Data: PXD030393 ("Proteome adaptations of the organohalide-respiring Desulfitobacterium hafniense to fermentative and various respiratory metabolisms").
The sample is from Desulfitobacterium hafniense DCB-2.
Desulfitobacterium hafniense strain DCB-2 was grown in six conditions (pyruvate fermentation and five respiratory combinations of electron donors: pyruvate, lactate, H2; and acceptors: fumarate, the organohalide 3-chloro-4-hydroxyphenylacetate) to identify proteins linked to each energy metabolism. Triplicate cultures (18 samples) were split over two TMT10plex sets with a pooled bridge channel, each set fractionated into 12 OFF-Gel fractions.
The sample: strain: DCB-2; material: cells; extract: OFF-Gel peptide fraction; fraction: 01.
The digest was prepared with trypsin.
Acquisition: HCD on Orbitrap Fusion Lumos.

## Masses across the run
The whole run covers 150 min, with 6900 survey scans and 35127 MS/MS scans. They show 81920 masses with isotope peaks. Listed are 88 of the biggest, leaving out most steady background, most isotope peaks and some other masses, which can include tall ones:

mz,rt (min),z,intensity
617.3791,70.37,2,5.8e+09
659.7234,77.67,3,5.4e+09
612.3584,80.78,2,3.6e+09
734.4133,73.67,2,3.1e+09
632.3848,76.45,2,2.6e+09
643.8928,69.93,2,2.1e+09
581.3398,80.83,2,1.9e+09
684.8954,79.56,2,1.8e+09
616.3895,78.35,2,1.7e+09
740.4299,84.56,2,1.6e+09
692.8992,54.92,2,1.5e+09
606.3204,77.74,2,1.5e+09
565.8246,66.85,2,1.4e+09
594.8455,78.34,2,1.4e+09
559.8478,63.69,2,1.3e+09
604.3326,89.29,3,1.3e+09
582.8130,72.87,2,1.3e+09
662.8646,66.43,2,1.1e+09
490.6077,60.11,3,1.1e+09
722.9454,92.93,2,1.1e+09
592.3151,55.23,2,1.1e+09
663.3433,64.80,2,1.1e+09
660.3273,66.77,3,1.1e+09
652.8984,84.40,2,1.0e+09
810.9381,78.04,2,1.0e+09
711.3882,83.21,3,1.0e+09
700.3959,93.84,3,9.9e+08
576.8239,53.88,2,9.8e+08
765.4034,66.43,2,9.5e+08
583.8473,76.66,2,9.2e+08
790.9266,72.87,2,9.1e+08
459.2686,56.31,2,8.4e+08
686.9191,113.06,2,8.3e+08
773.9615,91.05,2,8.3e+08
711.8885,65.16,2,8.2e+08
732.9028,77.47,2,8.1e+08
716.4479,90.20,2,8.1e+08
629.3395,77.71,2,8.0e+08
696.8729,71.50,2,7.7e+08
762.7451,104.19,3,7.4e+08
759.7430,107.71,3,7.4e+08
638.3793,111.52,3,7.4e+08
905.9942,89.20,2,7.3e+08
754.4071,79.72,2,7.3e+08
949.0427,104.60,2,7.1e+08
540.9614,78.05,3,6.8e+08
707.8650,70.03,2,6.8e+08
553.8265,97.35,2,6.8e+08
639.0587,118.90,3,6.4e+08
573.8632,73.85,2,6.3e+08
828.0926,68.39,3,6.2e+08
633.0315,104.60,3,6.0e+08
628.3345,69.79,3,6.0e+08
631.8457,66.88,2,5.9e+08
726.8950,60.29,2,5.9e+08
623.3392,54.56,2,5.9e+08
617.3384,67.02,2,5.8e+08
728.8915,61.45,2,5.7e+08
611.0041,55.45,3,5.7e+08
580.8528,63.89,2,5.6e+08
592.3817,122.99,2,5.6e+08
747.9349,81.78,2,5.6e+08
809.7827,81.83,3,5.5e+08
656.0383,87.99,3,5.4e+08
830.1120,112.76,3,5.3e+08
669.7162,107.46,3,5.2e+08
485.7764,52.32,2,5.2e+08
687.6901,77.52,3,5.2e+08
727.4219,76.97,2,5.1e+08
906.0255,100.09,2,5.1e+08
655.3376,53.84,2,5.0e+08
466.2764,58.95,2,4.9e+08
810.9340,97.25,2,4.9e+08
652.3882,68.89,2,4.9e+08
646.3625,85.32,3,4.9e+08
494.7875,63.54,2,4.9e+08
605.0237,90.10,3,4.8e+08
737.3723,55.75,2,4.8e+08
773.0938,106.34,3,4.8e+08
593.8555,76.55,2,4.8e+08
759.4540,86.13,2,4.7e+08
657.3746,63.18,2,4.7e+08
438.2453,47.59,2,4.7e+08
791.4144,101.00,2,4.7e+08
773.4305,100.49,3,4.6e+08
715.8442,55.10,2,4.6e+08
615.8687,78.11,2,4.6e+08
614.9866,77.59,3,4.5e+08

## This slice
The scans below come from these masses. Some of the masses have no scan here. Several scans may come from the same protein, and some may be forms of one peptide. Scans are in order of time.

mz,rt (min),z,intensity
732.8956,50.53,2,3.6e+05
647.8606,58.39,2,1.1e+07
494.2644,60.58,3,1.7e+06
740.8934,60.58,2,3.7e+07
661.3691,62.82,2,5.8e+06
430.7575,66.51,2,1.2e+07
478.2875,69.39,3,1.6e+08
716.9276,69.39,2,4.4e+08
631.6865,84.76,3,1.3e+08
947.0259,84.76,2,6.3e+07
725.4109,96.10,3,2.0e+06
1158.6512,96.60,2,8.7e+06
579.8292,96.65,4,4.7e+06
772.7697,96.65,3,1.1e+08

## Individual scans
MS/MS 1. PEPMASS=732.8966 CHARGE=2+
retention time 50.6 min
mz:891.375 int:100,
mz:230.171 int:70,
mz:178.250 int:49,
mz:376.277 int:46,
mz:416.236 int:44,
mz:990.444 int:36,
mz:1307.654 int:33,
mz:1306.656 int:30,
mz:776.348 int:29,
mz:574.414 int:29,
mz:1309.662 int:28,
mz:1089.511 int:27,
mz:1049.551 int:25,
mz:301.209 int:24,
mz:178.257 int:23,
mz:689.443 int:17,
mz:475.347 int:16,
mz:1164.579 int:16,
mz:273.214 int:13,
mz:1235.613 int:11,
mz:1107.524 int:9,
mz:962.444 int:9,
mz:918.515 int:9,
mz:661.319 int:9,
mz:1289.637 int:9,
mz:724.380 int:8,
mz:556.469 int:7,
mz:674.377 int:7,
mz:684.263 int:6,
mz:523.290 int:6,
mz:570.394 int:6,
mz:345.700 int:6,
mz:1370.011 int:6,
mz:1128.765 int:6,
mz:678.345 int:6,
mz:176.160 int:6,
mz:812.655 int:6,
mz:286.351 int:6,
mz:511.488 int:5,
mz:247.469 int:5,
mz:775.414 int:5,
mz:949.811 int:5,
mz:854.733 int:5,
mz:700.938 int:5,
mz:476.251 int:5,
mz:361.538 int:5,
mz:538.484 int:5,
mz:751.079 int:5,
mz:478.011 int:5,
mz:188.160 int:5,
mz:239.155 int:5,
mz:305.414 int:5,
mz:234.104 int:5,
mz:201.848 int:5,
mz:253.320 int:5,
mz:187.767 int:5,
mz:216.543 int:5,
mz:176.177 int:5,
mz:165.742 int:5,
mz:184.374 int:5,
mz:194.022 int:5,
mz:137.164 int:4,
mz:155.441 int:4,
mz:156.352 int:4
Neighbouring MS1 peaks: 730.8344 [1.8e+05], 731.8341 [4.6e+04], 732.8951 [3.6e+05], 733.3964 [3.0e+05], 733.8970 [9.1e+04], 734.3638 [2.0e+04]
Matches:
1. [+229.1629]-ADMNDDVVK[+229.1629] | confident, 99%
Matched peaks:
| m/z | ion |
|---|---|
| 376.277 | y1 |
| 475.347 | y2 |
| 574.414 | y3 |
| 689.443 | y4 |
| 918.515 | y6 |
| 1049.551 | y7 |
| 1164.579 | y8 |
| 301.209 | b1 |
| 416.236 | b2 |
| 661.319 | b4 |
| 776.348 | b5 |
| 891.375 | b6 |
| 990.444 | b7 |
| 1089.511 | b8 |
| 273.214 | a1 |
| 962.444 | a7 |
| 724.380 | parent-NH3++ |
| 230.171 | intact tag |

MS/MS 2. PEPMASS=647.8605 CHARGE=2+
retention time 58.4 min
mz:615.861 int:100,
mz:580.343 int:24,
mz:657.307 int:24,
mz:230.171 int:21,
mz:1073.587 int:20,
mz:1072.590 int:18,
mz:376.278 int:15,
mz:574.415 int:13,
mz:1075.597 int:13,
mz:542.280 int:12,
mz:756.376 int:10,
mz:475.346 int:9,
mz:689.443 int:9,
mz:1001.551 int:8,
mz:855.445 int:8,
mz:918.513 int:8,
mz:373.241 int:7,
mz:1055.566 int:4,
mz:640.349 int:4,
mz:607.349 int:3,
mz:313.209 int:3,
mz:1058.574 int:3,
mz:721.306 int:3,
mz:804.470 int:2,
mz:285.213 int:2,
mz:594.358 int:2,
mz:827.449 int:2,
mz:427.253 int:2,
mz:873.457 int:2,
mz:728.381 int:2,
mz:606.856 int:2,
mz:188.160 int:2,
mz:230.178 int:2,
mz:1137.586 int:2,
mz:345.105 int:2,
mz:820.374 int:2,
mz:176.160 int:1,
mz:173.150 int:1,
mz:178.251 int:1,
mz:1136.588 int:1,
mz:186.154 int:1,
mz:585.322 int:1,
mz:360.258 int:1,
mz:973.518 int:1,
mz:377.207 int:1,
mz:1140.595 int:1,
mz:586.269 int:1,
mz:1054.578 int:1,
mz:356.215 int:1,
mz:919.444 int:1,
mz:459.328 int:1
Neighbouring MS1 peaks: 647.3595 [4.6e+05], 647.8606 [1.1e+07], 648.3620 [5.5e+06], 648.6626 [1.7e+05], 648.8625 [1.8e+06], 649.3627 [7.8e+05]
Relative to scan 1, the neutral mass is about 170.07 Da lighter. Recurring here: that scan's y1, y2, y3, y4 and y6. Moved by the same mass: that scan's b6 to 721.306 (b4 here), b7 to 820.374 (b5 here), b8 to 919.444 (b6 here).
Matches:
1. [+229.1629]-M[+15.9949]NDDVVK[+229.1629] | confident, 99%
Matched peaks:
| m/z | ion |
|---|---|
| 376.278 | y1 |
| 475.346 | y2 |
| 574.415 | y3 |
| 689.443 | y4 |
| 804.470 | y5 |
| 918.513 | y6 |
| 377.207 | b1 |
| 721.306 | b4 |
| 820.374 | b5 |
| 919.444 | b6 |
| 427.253 | b2-CH4SO |
| 542.280 | b3-CH4SO |
| 657.307 | b4-CH4SO |
| 756.376 | b5-CH4SO |
| 855.445 | b6-CH4SO |
| 615.861 | parent-CH4SO++ |
| 230.171 | intact tag |

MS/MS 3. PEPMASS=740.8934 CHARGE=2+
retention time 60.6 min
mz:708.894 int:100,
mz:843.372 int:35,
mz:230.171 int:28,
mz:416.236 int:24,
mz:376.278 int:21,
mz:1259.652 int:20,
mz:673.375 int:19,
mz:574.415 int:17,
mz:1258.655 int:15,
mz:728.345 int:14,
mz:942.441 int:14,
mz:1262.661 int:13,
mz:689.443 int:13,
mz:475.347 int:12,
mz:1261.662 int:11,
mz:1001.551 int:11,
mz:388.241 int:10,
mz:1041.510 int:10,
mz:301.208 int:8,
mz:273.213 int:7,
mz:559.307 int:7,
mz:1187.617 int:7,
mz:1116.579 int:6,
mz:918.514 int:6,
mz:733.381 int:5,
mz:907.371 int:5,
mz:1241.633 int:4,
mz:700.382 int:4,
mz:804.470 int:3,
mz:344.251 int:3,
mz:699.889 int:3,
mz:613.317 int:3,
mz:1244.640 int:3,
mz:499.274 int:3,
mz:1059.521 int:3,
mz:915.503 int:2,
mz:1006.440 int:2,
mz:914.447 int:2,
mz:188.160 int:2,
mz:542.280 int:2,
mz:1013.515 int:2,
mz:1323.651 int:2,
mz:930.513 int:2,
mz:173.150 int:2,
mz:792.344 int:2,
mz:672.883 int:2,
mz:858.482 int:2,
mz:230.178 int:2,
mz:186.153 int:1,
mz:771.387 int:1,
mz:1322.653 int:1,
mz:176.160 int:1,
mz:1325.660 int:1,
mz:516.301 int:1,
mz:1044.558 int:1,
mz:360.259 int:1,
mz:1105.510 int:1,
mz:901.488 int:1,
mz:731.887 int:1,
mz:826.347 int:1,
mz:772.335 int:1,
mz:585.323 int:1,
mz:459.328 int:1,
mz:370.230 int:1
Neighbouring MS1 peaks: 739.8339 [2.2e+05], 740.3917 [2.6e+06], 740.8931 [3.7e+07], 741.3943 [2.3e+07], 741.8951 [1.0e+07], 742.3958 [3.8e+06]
Relative to scan 1, this peptide measures about 15.99 Da heavier. Shared peaks include that scan's b1, b2, y1, y2, y3, y4 and y6. Shifted by that mass: scan 1's b5 to 792.344, b6 to 907.371, b7 to 1006.440, b8 to 1105.510.
Matches:
1. [+229.1629]-ADM[+15.9949]NDDVVK[+229.1629] | confident, 99%
Matched peaks:
| m/z | ion |
|---|---|
| 376.278 | y1 |
| 475.347 | y2 |
| 574.415 | y3 |
| 689.443 | y4 |
| 804.470 | y5 |
| 918.514 | y6 |
| 301.208 | b1 |
| 416.236 | b2 |
| 792.344 | b5 |
| 907.371 | b6 |
| 1006.440 | b7 |
| 1105.510 | b8 |
| 901.488 | y6-NH3 |
| 1001.551 | y7-CH4SO |
| 1116.579 | y8-CH4SO |
| 499.274 | b3-CH4SO |
| 613.317 | b4-CH4SO |
| 728.345 | b5-CH4SO |
| 843.372 | b6-CH4SO |
| 942.441 | b7-CH4SO |
| 1041.510 | b8-CH4SO |
| 273.213 | a1 |
| 388.241 | a2 |
| 708.894 | parent-CH4SO++ |
| 731.887 | parent-H2O++ |
| 230.171 | intact tag |

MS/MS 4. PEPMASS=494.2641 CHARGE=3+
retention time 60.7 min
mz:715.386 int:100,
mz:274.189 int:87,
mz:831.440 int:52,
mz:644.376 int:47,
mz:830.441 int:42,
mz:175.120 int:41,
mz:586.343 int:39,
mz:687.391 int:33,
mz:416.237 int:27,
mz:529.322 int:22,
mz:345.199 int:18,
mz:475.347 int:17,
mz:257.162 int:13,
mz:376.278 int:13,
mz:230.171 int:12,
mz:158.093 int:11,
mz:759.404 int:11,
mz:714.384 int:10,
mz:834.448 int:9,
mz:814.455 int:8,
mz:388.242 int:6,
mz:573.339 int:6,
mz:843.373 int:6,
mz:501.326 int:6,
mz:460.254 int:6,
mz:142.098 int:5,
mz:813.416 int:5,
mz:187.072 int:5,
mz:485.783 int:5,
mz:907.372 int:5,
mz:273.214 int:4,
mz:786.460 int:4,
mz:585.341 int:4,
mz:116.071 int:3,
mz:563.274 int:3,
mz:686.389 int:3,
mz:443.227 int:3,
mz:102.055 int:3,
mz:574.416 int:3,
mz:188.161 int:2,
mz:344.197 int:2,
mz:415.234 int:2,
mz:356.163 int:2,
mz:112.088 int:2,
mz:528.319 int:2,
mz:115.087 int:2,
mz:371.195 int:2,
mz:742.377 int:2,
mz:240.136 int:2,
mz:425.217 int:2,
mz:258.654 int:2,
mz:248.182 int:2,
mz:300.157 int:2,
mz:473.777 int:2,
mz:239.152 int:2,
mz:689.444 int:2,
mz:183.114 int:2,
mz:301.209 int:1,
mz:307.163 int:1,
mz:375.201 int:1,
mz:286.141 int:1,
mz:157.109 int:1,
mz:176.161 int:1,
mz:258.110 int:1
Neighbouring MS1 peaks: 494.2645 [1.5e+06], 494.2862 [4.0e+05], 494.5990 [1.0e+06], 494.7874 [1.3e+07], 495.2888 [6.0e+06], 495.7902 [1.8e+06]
The same neutral mass as scan 3, in a different charge state and at about the same time. The peaks in common include that scan's b1, b2, b6, y1, y2, y3 and y4.
Matches:
1. [+229.1629]-ADM[+15.9949]NDDVVK[+229.1629] | probable, 90%
Matched peaks:
| m/z | ion |
|---|---|
| 376.278 | y1 |
| 475.347 | y2 |
| 574.416 | y3 |
| 689.444 | y4 |
| 301.209 | b1 |
| 416.237 | b2 |
| 563.274 | b3 |
| 907.372 | b6 |
| 786.460 | y5-H2O |
| 843.373 | b6-CH4SO |
| 273.214 | a1 |
| 388.242 | a2 |
| 230.171 | intact tag |

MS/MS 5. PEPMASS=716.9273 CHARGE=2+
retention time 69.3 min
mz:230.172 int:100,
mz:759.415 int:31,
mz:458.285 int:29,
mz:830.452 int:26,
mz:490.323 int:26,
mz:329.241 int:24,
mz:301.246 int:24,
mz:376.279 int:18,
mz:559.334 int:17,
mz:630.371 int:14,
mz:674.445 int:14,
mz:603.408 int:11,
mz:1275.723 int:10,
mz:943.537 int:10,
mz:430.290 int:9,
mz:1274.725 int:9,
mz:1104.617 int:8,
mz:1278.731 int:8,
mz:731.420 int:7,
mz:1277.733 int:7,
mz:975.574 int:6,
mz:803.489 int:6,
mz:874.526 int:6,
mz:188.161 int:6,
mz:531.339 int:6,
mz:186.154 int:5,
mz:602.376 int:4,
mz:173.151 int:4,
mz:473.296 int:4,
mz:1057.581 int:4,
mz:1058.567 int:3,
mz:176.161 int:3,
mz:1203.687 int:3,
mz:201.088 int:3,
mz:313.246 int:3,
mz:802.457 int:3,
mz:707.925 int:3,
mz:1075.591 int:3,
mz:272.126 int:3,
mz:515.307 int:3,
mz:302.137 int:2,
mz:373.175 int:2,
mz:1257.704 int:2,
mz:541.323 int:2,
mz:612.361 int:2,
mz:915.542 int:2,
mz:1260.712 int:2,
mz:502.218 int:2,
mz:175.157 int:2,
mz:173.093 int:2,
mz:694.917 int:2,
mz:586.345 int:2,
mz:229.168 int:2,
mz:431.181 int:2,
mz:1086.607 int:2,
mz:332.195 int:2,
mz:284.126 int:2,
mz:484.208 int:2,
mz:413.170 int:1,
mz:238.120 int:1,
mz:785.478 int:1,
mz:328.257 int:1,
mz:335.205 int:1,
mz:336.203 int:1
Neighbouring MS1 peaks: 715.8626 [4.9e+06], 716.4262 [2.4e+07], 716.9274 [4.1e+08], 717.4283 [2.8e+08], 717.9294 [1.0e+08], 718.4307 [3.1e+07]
Matches:
1. [+229.1629]-VETAEAINK[+229.1629] | confident, 99%
Matched peaks:
| m/z | ion |
|---|---|
| 376.279 | y1 |
| 490.323 | y2 |
| 603.408 | y3 |
| 674.445 | y4 |
| 803.489 | y5 |
| 874.526 | y6 |
| 975.574 | y7 |
| 1104.617 | y8 |
| 329.241 | b1 |
| 458.285 | b2 |
| 559.334 | b3 |
| 630.371 | b4 |
| 759.415 | b5 |
| 830.452 | b6 |
| 943.537 | b7 |
| 1057.581 | b8 |
| 473.296 | y2-NH3 |
| 785.478 | y5-H2O |
| 1086.607 | y8-H2O |
| 541.323 | b3-H2O |
| 612.361 | b4-H2O |
| 301.246 | a1 |
| 430.290 | a2 |
| 531.339 | a3 |
| 602.376 | a4 |
| 731.420 | a5 |
| 802.457 | a6 |
| 915.542 | a7 |
| 707.925 | parent-H2O++ |
| 173.093 | int. TA |
| 201.088 | int. AE |
| 272.126 | int. AEA |
| 284.126 | int. ETA-H2O |
| 302.137 | int. ETA |
| 373.175 | int. TAEA |
| 431.181 | int. ETAE |
| 230.172 | intact tag |

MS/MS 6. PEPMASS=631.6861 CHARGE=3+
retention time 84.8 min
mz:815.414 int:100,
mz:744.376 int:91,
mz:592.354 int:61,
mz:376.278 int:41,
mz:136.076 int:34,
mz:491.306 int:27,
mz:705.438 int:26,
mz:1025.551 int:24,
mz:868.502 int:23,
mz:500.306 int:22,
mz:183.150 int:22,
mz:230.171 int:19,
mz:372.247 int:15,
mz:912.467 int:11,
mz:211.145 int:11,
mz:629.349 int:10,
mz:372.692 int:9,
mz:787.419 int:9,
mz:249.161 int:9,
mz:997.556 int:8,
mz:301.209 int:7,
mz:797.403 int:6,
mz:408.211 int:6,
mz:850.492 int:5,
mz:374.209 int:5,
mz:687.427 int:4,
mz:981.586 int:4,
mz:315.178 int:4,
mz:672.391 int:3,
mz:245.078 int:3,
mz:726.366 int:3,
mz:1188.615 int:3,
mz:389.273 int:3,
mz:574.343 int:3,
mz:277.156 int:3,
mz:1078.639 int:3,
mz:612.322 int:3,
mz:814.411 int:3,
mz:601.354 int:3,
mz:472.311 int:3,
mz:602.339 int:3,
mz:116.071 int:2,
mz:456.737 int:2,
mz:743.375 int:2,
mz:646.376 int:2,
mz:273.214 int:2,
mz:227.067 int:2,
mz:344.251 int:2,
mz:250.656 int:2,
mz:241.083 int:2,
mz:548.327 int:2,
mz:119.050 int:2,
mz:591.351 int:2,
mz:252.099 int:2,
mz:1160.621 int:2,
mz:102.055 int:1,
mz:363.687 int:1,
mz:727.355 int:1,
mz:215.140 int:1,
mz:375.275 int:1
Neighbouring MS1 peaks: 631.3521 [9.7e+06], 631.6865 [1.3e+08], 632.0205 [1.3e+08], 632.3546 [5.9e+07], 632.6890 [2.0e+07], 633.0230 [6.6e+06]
Matches:
1. [+229.1629]-AAQEDAPIYLTDK[+229.1629] | confident, 99%
Matched peaks:
| m/z | ion |
|---|---|
| 376.278 | y1 |
| 491.306 | y2 |
| 592.354 | y3 |
| 705.438 | y4 |
| 868.502 | y5 |
| 981.586 | y6 |
| 1078.639 | y7 |
| 301.209 | b1 |
| 372.247 | b2 |
| 500.306 | b3 |
| 629.349 | b4 |
| 744.376 | b5 |
| 815.414 | b6 |
| 912.467 | b7 |
| 1025.551 | b8 |
| 1188.615 | b9 |
| 574.343 | y3-H2O |
| 687.427 | y4-H2O |
| 850.492 | y5-H2O |
| 612.322 | b4-NH3 |
| 726.366 | b5-H2O |
| 727.355 | b5-NH3 |
| 797.403 | b6-H2O |
| 273.214 | a1 |
| 344.251 | a2 |
| 472.311 | a3 |
| 601.354 | a4 |
| 787.419 | a6 |
| 997.556 | a8 |
| 1160.621 | a9 |
| 183.150 | int. PI-CO |
| 211.145 | int. PI |
| 215.140 | int. LT |
| 227.067 | int. ED-H2O |
| 245.078 | int. ED |
| 249.161 | int. IY-CO |
| 277.156 | int. IY |
| 374.209 | int. PIY |
| 102.055 | imm(E) |
| 136.076 | imm(Y) |
| 230.171 | intact tag |

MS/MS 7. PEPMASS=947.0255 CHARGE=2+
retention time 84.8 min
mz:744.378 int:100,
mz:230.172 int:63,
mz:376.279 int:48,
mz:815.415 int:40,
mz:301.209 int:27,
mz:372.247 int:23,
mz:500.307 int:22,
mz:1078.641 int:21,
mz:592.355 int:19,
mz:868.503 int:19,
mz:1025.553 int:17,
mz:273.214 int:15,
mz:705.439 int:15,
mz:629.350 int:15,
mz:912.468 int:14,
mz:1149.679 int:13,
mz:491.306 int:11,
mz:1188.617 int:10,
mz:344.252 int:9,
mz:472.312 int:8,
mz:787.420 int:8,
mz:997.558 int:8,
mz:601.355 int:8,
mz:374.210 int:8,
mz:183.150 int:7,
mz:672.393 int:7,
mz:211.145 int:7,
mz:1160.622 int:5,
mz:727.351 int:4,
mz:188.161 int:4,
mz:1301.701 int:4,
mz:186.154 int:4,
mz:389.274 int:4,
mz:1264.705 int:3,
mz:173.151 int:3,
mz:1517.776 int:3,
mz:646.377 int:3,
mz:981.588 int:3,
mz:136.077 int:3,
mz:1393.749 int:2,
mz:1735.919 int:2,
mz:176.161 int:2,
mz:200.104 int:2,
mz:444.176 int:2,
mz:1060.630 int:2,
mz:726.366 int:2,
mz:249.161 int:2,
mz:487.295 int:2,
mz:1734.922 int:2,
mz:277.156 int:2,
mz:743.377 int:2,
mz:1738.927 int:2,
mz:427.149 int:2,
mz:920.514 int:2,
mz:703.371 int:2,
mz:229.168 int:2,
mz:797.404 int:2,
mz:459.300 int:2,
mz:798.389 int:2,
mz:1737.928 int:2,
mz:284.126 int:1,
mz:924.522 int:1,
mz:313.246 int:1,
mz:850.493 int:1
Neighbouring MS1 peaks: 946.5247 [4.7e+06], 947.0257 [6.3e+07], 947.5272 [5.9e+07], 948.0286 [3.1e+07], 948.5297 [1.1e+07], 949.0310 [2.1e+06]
Same neutral mass as scan 6, at another charge and at about the same time. Recurring here: that scan's b9, y1, y2, y3, y4, y5, y6 and y7.
Matches:
1. [+229.1629]-AAQEDAPIYLTDK[+229.1629] | confident, 99%
Matched peaks:
| m/z | ion |
|---|---|
| 376.279 | y1 |
| 491.306 | y2 |
| 592.355 | y3 |
| 705.439 | y4 |
| 868.503 | y5 |
| 981.588 | y6 |
| 1078.641 | y7 |
| 1149.679 | y8 |
| 1264.705 | y9 |
| 1393.749 | y10 |
| 301.209 | b1 |
| 372.247 | b2 |
| 500.307 | b3 |
| 629.350 | b4 |
| 744.378 | b5 |
| 815.415 | b6 |
| 912.468 | b7 |
| 1025.553 | b8 |
| 1188.617 | b9 |
| 1301.701 | b10 |
| 1517.776 | b12 |
| 850.493 | y5-H2O |
| 1060.630 | y7-H2O |
| 726.366 | b5-H2O |
| 727.351 | b5-NH3 |
| 797.404 | b6-H2O |
| 798.389 | b6-NH3 |
| 273.214 | a1 |
| 344.252 | a2 |
| 472.312 | a3 |
| 601.355 | a4 |
| 787.420 | a6 |
| 997.558 | a8 |
| 1160.622 | a9 |
| 183.150 | int. PI-CO |
| 200.104 | int. AQ |
| 211.145 | int. PI |
| 249.161 | int. IY-CO |
| 277.156 | int. IY |
| 284.126 | int. DAP |
| 374.210 | int. PIY |
| 444.176 | int. AQED |
| 487.295 | int. PIYL |
| 703.371 | int. PIYLTD |
| 136.077 | imm(Y) |
| 230.172 | intact tag |

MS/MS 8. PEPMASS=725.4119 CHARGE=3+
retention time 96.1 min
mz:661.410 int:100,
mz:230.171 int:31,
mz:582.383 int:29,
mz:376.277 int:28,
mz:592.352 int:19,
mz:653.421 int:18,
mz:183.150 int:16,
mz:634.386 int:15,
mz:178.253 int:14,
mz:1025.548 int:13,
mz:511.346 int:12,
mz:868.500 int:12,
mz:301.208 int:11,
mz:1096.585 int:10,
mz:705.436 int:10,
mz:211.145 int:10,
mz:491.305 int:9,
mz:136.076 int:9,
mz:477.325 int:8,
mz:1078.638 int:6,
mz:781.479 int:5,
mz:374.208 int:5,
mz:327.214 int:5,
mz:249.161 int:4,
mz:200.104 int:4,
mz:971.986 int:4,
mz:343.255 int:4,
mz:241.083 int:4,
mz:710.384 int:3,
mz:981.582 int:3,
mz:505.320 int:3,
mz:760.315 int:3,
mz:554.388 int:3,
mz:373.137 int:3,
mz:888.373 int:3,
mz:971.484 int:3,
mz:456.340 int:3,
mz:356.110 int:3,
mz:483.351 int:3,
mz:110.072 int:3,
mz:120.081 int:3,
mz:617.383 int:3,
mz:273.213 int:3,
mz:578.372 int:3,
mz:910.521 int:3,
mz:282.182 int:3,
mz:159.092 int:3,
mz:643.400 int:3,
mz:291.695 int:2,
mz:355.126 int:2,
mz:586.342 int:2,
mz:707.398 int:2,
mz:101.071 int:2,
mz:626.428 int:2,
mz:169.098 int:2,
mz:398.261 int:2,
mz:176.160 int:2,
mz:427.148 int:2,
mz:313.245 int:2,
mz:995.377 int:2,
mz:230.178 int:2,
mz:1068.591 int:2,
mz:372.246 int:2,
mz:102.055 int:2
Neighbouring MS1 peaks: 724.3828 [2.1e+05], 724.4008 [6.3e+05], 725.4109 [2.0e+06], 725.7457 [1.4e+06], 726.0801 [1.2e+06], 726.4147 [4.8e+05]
Compared with scan 6, this peptide measures about 281.18 Da heavier. The peaks in common include that scan's b1, y1, y2, y3, y4, y5, y6 and y7. Moved by the same mass: scan 6's b2 to 653.421 (b5 here), b3 to 781.479 (b6 here), b4 to 910.521 (b7 here), b5 to 1025.548 (b8 here), b6 to 1096.585 (b9 here).
Matches:
1. [+229.1629]-APLAAQEDAPIYLTDK[+229.1629] | confident, 99%
Matched peaks:
| m/z | ion |
|---|---|
| 376.277 | y1 |
| 491.305 | y2 |
| 592.352 | y3 |
| 705.436 | y4 |
| 868.500 | y5 |
| 981.582 | y6 |
| 1078.638 | y7 |
| 301.208 | b1 |
| 398.261 | b2 |
| 511.346 | b3 |
| 582.383 | b4 |
| 653.421 | b5 |
| 781.479 | b6 |
| 910.521 | b7 |
| 1025.548 | b8 |
| 1096.585 | b9 |
| 273.213 | a1 |
| 483.351 | a3 |
| 554.388 | a4 |
| 1068.591 | a9 |
| 169.098 | int. AP |
| 183.150 | int. PL-CO |
| 200.104 | int. AQ |
| 211.145 | int. PL |
| 282.182 | int. PLA |
| 355.126 | int. QED-H2O |
| 373.137 | int. QED |
| 374.208 | int. PIY |
| 101.071 | imm(Q) |
| 102.055 | imm(E) |
| 136.076 | imm(Y) |
| 230.171 | intact tag |

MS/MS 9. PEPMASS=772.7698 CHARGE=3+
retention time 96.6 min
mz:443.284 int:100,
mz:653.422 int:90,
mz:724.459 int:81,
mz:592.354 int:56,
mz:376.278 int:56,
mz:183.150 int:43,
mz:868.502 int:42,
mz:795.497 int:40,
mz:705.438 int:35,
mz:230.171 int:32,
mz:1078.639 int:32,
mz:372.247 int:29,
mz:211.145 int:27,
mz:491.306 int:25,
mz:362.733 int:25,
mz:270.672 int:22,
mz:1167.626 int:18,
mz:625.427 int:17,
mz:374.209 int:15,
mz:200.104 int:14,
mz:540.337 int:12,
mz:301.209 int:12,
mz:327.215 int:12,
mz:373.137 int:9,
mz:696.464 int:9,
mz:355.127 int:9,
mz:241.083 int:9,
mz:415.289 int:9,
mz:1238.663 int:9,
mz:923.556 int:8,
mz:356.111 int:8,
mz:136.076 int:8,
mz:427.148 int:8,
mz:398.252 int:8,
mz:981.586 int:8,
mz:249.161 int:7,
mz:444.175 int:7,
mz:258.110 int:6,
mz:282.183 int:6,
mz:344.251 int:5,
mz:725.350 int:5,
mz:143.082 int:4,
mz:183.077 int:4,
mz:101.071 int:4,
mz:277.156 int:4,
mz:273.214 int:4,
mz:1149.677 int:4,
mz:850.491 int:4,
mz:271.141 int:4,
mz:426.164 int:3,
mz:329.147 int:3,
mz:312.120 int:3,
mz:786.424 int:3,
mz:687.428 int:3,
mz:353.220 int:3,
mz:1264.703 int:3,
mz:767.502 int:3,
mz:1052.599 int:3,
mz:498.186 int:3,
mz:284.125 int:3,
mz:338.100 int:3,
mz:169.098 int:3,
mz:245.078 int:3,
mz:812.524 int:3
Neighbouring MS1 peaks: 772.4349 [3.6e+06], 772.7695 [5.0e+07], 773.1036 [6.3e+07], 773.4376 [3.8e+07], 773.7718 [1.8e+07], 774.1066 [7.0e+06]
Against scan 8, this peptide measures about 142.07 Da heavier. The peaks in common include scan 8's b1, y1, y2, y3, y4, y5, y6 and y7. Shifted by that mass: that scan's b2 to 540.337 (b4 here), b3 to 653.422 (b5 here), b4 to 724.459 (b6 here), b5 to 795.497 (b7 here), b6 to 923.556 (b8 here).
Matches:
1. [+229.1629]-AAAPLAAQEDAPIYLTDK[+229.1629] | confident, 99%
Matched peaks:
| m/z | ion |
|---|---|
| 376.278 | y1 |
| 491.306 | y2 |
| 592.354 | y3 |
| 705.438 | y4 |
| 353.220 | y4++ |
| 868.502 | y5 |
| 981.586 | y6 |
| 1078.639 | y7 |
| 1149.677 | y8 |
| 1264.703 | y9 |
| 301.209 | b1 |
| 372.247 | b2 |
| 443.284 | b3 |
| 540.337 | b4 |
| 653.422 | b5 |
| 724.459 | b6 |
| 795.497 | b7 |
| 923.556 | b8 |
| 1052.599 | b9 |
| 1167.626 | b10 |
| 1238.663 | b11 |
| 687.428 | y4-H2O |
| 850.491 | y5-H2O |
| 273.214 | a1 |
| 344.251 | a2 |
| 415.289 | a3 |
| 625.427 | a5 |
| 696.464 | a6 |
| 767.502 | a7 |
| 143.082 | int. AA |
| 169.098 | int. AP |
| 183.150 | int. PL-CO |
| 200.104 | int. AQ |
| 211.145 | int. PL |
| 245.078 | int. ED |
| 249.161 | int. IY-CO |
| 258.110 | int. QE |
| 271.141 | int. AAQ |
| 277.156 | int. IY |
| 282.183 | int. APL |
| 284.125 | int. DAP |
| 329.147 | int. AQE |
| 355.127 | int. QED-H2O |
| 373.137 | int. QED |
| 374.209 | int. PIY |
| 444.175 | int. AQED |
| 101.071 | imm(Q) |
| 136.076 | imm(Y) |
| 230.171 | intact tag |

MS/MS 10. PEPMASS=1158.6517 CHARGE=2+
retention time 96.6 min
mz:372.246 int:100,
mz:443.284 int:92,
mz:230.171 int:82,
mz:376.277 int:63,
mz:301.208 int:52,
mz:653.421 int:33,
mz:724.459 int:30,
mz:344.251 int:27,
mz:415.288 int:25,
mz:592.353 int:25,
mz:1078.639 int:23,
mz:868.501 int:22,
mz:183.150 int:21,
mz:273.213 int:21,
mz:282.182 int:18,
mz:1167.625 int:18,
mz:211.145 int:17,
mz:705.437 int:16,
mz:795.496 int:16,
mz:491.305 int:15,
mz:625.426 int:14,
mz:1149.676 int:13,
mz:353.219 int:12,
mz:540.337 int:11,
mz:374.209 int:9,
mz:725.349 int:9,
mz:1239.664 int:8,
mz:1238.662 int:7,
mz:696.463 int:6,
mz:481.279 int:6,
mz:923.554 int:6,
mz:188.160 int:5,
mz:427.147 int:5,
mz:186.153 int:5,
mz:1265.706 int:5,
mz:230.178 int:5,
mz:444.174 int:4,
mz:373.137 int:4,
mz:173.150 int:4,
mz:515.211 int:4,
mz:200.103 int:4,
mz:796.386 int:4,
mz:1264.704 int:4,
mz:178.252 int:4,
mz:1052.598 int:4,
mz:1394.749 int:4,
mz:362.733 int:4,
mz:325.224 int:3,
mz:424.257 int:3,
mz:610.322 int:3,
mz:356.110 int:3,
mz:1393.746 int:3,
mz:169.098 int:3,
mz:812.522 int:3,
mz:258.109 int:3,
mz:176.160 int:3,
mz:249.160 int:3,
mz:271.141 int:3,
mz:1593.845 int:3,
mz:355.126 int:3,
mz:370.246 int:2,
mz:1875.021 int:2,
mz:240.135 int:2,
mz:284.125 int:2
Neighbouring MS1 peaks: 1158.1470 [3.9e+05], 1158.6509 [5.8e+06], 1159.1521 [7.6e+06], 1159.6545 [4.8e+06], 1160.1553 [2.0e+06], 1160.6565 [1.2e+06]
Same neutral mass as scan 9, at another charge and at about the same time. Shared peaks include scan 9's y1, y2, y3, y4, y5, y7, y8 and y9.
Matches:
1. [+229.1629]-AAAPLAAQEDAPIYLTDK[+229.1629] | confident, 99%
Matched peaks:
| m/z | ion |
|---|---|
| 376.277 | y1 |
| 491.305 | y2 |
| 592.353 | y3 |
| 705.437 | y4 |
| 868.501 | y5 |
| 1078.639 | y7 |
| 1149.676 | y8 |
| 1264.704 | y9 |
| 1393.746 | y10 |
| 301.208 | b1 |
| 372.246 | b2 |
| 443.284 | b3 |
| 540.337 | b4 |
| 653.421 | b5 |
| 724.459 | b6 |
| 795.496 | b7 |
| 923.554 | b8 |
| 1052.598 | b9 |
| 1167.625 | b10 |
| 1238.662 | b11 |
| 1593.845 | b14-H2O |
| 273.213 | a1 |
| 344.251 | a2 |
| 415.288 | a3 |
| 625.426 | a5 |
| 696.463 | a6 |
| 169.098 | int. AP |
| 183.150 | int. PL-CO |
| 200.103 | int. AQ |
| 211.145 | int. PL |
| 240.135 | int. AAP |
| 258.109 | int. QE |
| 271.141 | int. AAQ |
| 282.182 | int. APL |
| 284.125 | int. DAP |
| 353.219 | int. AAPL |
| 355.126 | int. QED-H2O |
| 373.137 | int. QED |
| 374.209 | int. PIY |
| 444.174 | int. AQED |
| 481.279 | int. PLAAQ |
| 610.322 | int. PLAAQE |
| 230.171 | intact tag |
| 1239.664 | b11 M+1 |
| 1265.706 | y9 M+1 |
| 1394.749 | y10 M+1 |

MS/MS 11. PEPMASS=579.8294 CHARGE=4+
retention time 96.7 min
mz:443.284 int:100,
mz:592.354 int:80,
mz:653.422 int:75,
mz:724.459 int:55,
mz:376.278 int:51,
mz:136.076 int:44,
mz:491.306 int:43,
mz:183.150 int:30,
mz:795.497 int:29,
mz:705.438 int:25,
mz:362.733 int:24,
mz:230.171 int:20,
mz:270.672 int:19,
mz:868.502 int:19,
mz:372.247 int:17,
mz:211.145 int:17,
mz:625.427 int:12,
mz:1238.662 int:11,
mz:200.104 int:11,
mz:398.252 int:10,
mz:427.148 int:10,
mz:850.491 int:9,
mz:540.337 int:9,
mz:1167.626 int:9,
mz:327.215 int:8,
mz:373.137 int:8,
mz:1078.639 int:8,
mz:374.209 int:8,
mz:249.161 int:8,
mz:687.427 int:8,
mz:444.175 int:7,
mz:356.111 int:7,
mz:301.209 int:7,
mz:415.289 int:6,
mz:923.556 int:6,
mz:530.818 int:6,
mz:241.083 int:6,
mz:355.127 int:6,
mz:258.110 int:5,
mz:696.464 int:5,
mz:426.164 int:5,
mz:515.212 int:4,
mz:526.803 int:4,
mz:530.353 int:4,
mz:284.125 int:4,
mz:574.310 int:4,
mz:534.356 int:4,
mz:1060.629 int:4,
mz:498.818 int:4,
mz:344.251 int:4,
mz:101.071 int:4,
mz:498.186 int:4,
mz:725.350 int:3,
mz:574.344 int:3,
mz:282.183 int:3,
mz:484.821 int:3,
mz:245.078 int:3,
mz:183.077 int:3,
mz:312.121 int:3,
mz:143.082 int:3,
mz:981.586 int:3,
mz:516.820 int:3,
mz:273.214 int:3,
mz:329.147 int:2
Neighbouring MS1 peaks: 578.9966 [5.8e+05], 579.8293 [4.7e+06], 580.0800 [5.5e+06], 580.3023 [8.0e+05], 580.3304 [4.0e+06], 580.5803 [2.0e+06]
The same neutral mass as scan 10, at another charge and at about the same time. Shared peaks include scan 10's b10, b11, y1, y2, y3, y4, y5 and y7.
Matches:
1. [+229.1629]-AAAPLAAQEDAPIYLTDK[+229.1629] | confident, 99%
Matched peaks:
| m/z | ion |
|---|---|
| 376.278 | y1 |
| 491.306 | y2 |
| 592.354 | y3 |
| 705.438 | y4 |
| 868.502 | y5 |
| 981.586 | y6 |
| 1078.639 | y7 |
| 301.209 | b1 |
| 372.247 | b2 |
| 443.284 | b3 |
| 540.337 | b4 |
| 653.422 | b5 |
| 724.459 | b6 |
| 795.497 | b7 |
| 923.556 | b8 |
| 1167.626 | b10 |
| 1238.662 | b11 |
| 574.344 | y3-H2O |
| 687.427 | y4-H2O |
| 850.491 | y5-H2O |
| 1060.629 | y7-H2O |
| 530.818 | y7-H2O++ |
| 273.214 | a1 |
| 344.251 | a2 |
| 415.289 | a3 |
| 625.427 | a5 |
| 696.464 | a6 |
| 143.082 | int. AA |
| 183.150 | int. PL-CO |
| 200.104 | int. AQ |
| 211.145 | int. PL |
| 245.078 | int. ED |
| 258.110 | int. QE |
| 282.183 | int. APL |
| 284.125 | int. DAP |
| 329.147 | int. AQE |
| 355.127 | int. QED-H2O |
| 373.137 | int. QED |
| 374.209 | int. PIY |
| 444.175 | int. AQED |
| 101.071 | imm(Q) |
| 136.076 | imm(Y) |
| 230.171 | intact tag |

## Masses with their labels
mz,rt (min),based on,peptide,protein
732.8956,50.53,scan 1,[+229.1629]-ADMNDDVVK[+229.1629],Putative cell wall binding repeat 2-containing protein (B8FWI6)
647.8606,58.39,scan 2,[+229.1629]-M[+15.9949]NDDVVK[+229.1629],Putative cell wall binding repeat 2-containing protein (B8FWI6)
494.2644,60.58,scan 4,[+229.1629]-ADM[+15.9949]NDDVVK[+229.1629],Putative cell wall binding repeat 2-containing protein (B8FWI6)
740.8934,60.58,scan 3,[+229.1629]-ADM[+15.9949]NDDVVK[+229.1629],Putative cell wall binding repeat 2-containing protein (B8FWI6)
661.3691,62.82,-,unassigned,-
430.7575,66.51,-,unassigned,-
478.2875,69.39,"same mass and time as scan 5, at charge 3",[+229.1629]-VETAEAINK[+229.1629],Putative cell wall binding repeat 2-containing protein (B8FWI6)
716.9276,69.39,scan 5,[+229.1629]-VETAEAINK[+229.1629],Putative cell wall binding repeat 2-containing protein (B8FWI6)
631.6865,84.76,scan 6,[+229.1629]-AAQEDAPIYLTDK[+229.1629],Putative cell wall binding repeat 2-containing protein (B8FWI6)
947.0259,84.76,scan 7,[+229.1629]-AAQEDAPIYLTDK[+229.1629],Putative cell wall binding repeat 2-containing protein (B8FWI6)
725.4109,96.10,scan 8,[+229.1629]-APLAAQEDAPIYLTDK[+229.1629],Putative cell wall binding repeat 2-containing protein (B8FWI6)
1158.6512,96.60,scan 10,[+229.1629]-AAAPLAAQEDAPIYLTDK[+229.1629],Putative cell wall binding repeat 2-containing protein (B8FWI6)
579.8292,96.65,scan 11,[+229.1629]-AAAPLAAQEDAPIYLTDK[+229.1629],Putative cell wall binding repeat 2-containing protein (B8FWI6)
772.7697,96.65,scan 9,[+229.1629]-AAAPLAAQEDAPIYLTDK[+229.1629],Putative cell wall binding repeat 2-containing protein (B8FWI6)

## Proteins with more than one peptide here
- Scans 1, 2, 3, 4, 5, 6, 7, 8, 9, 10 and 11: 6 peptides of Putative cell wall binding repeat 2-containing protein (Dhaf_4483, B8FWI6). These scans cover residues 72-98 and 139-147 of its 1135 residues.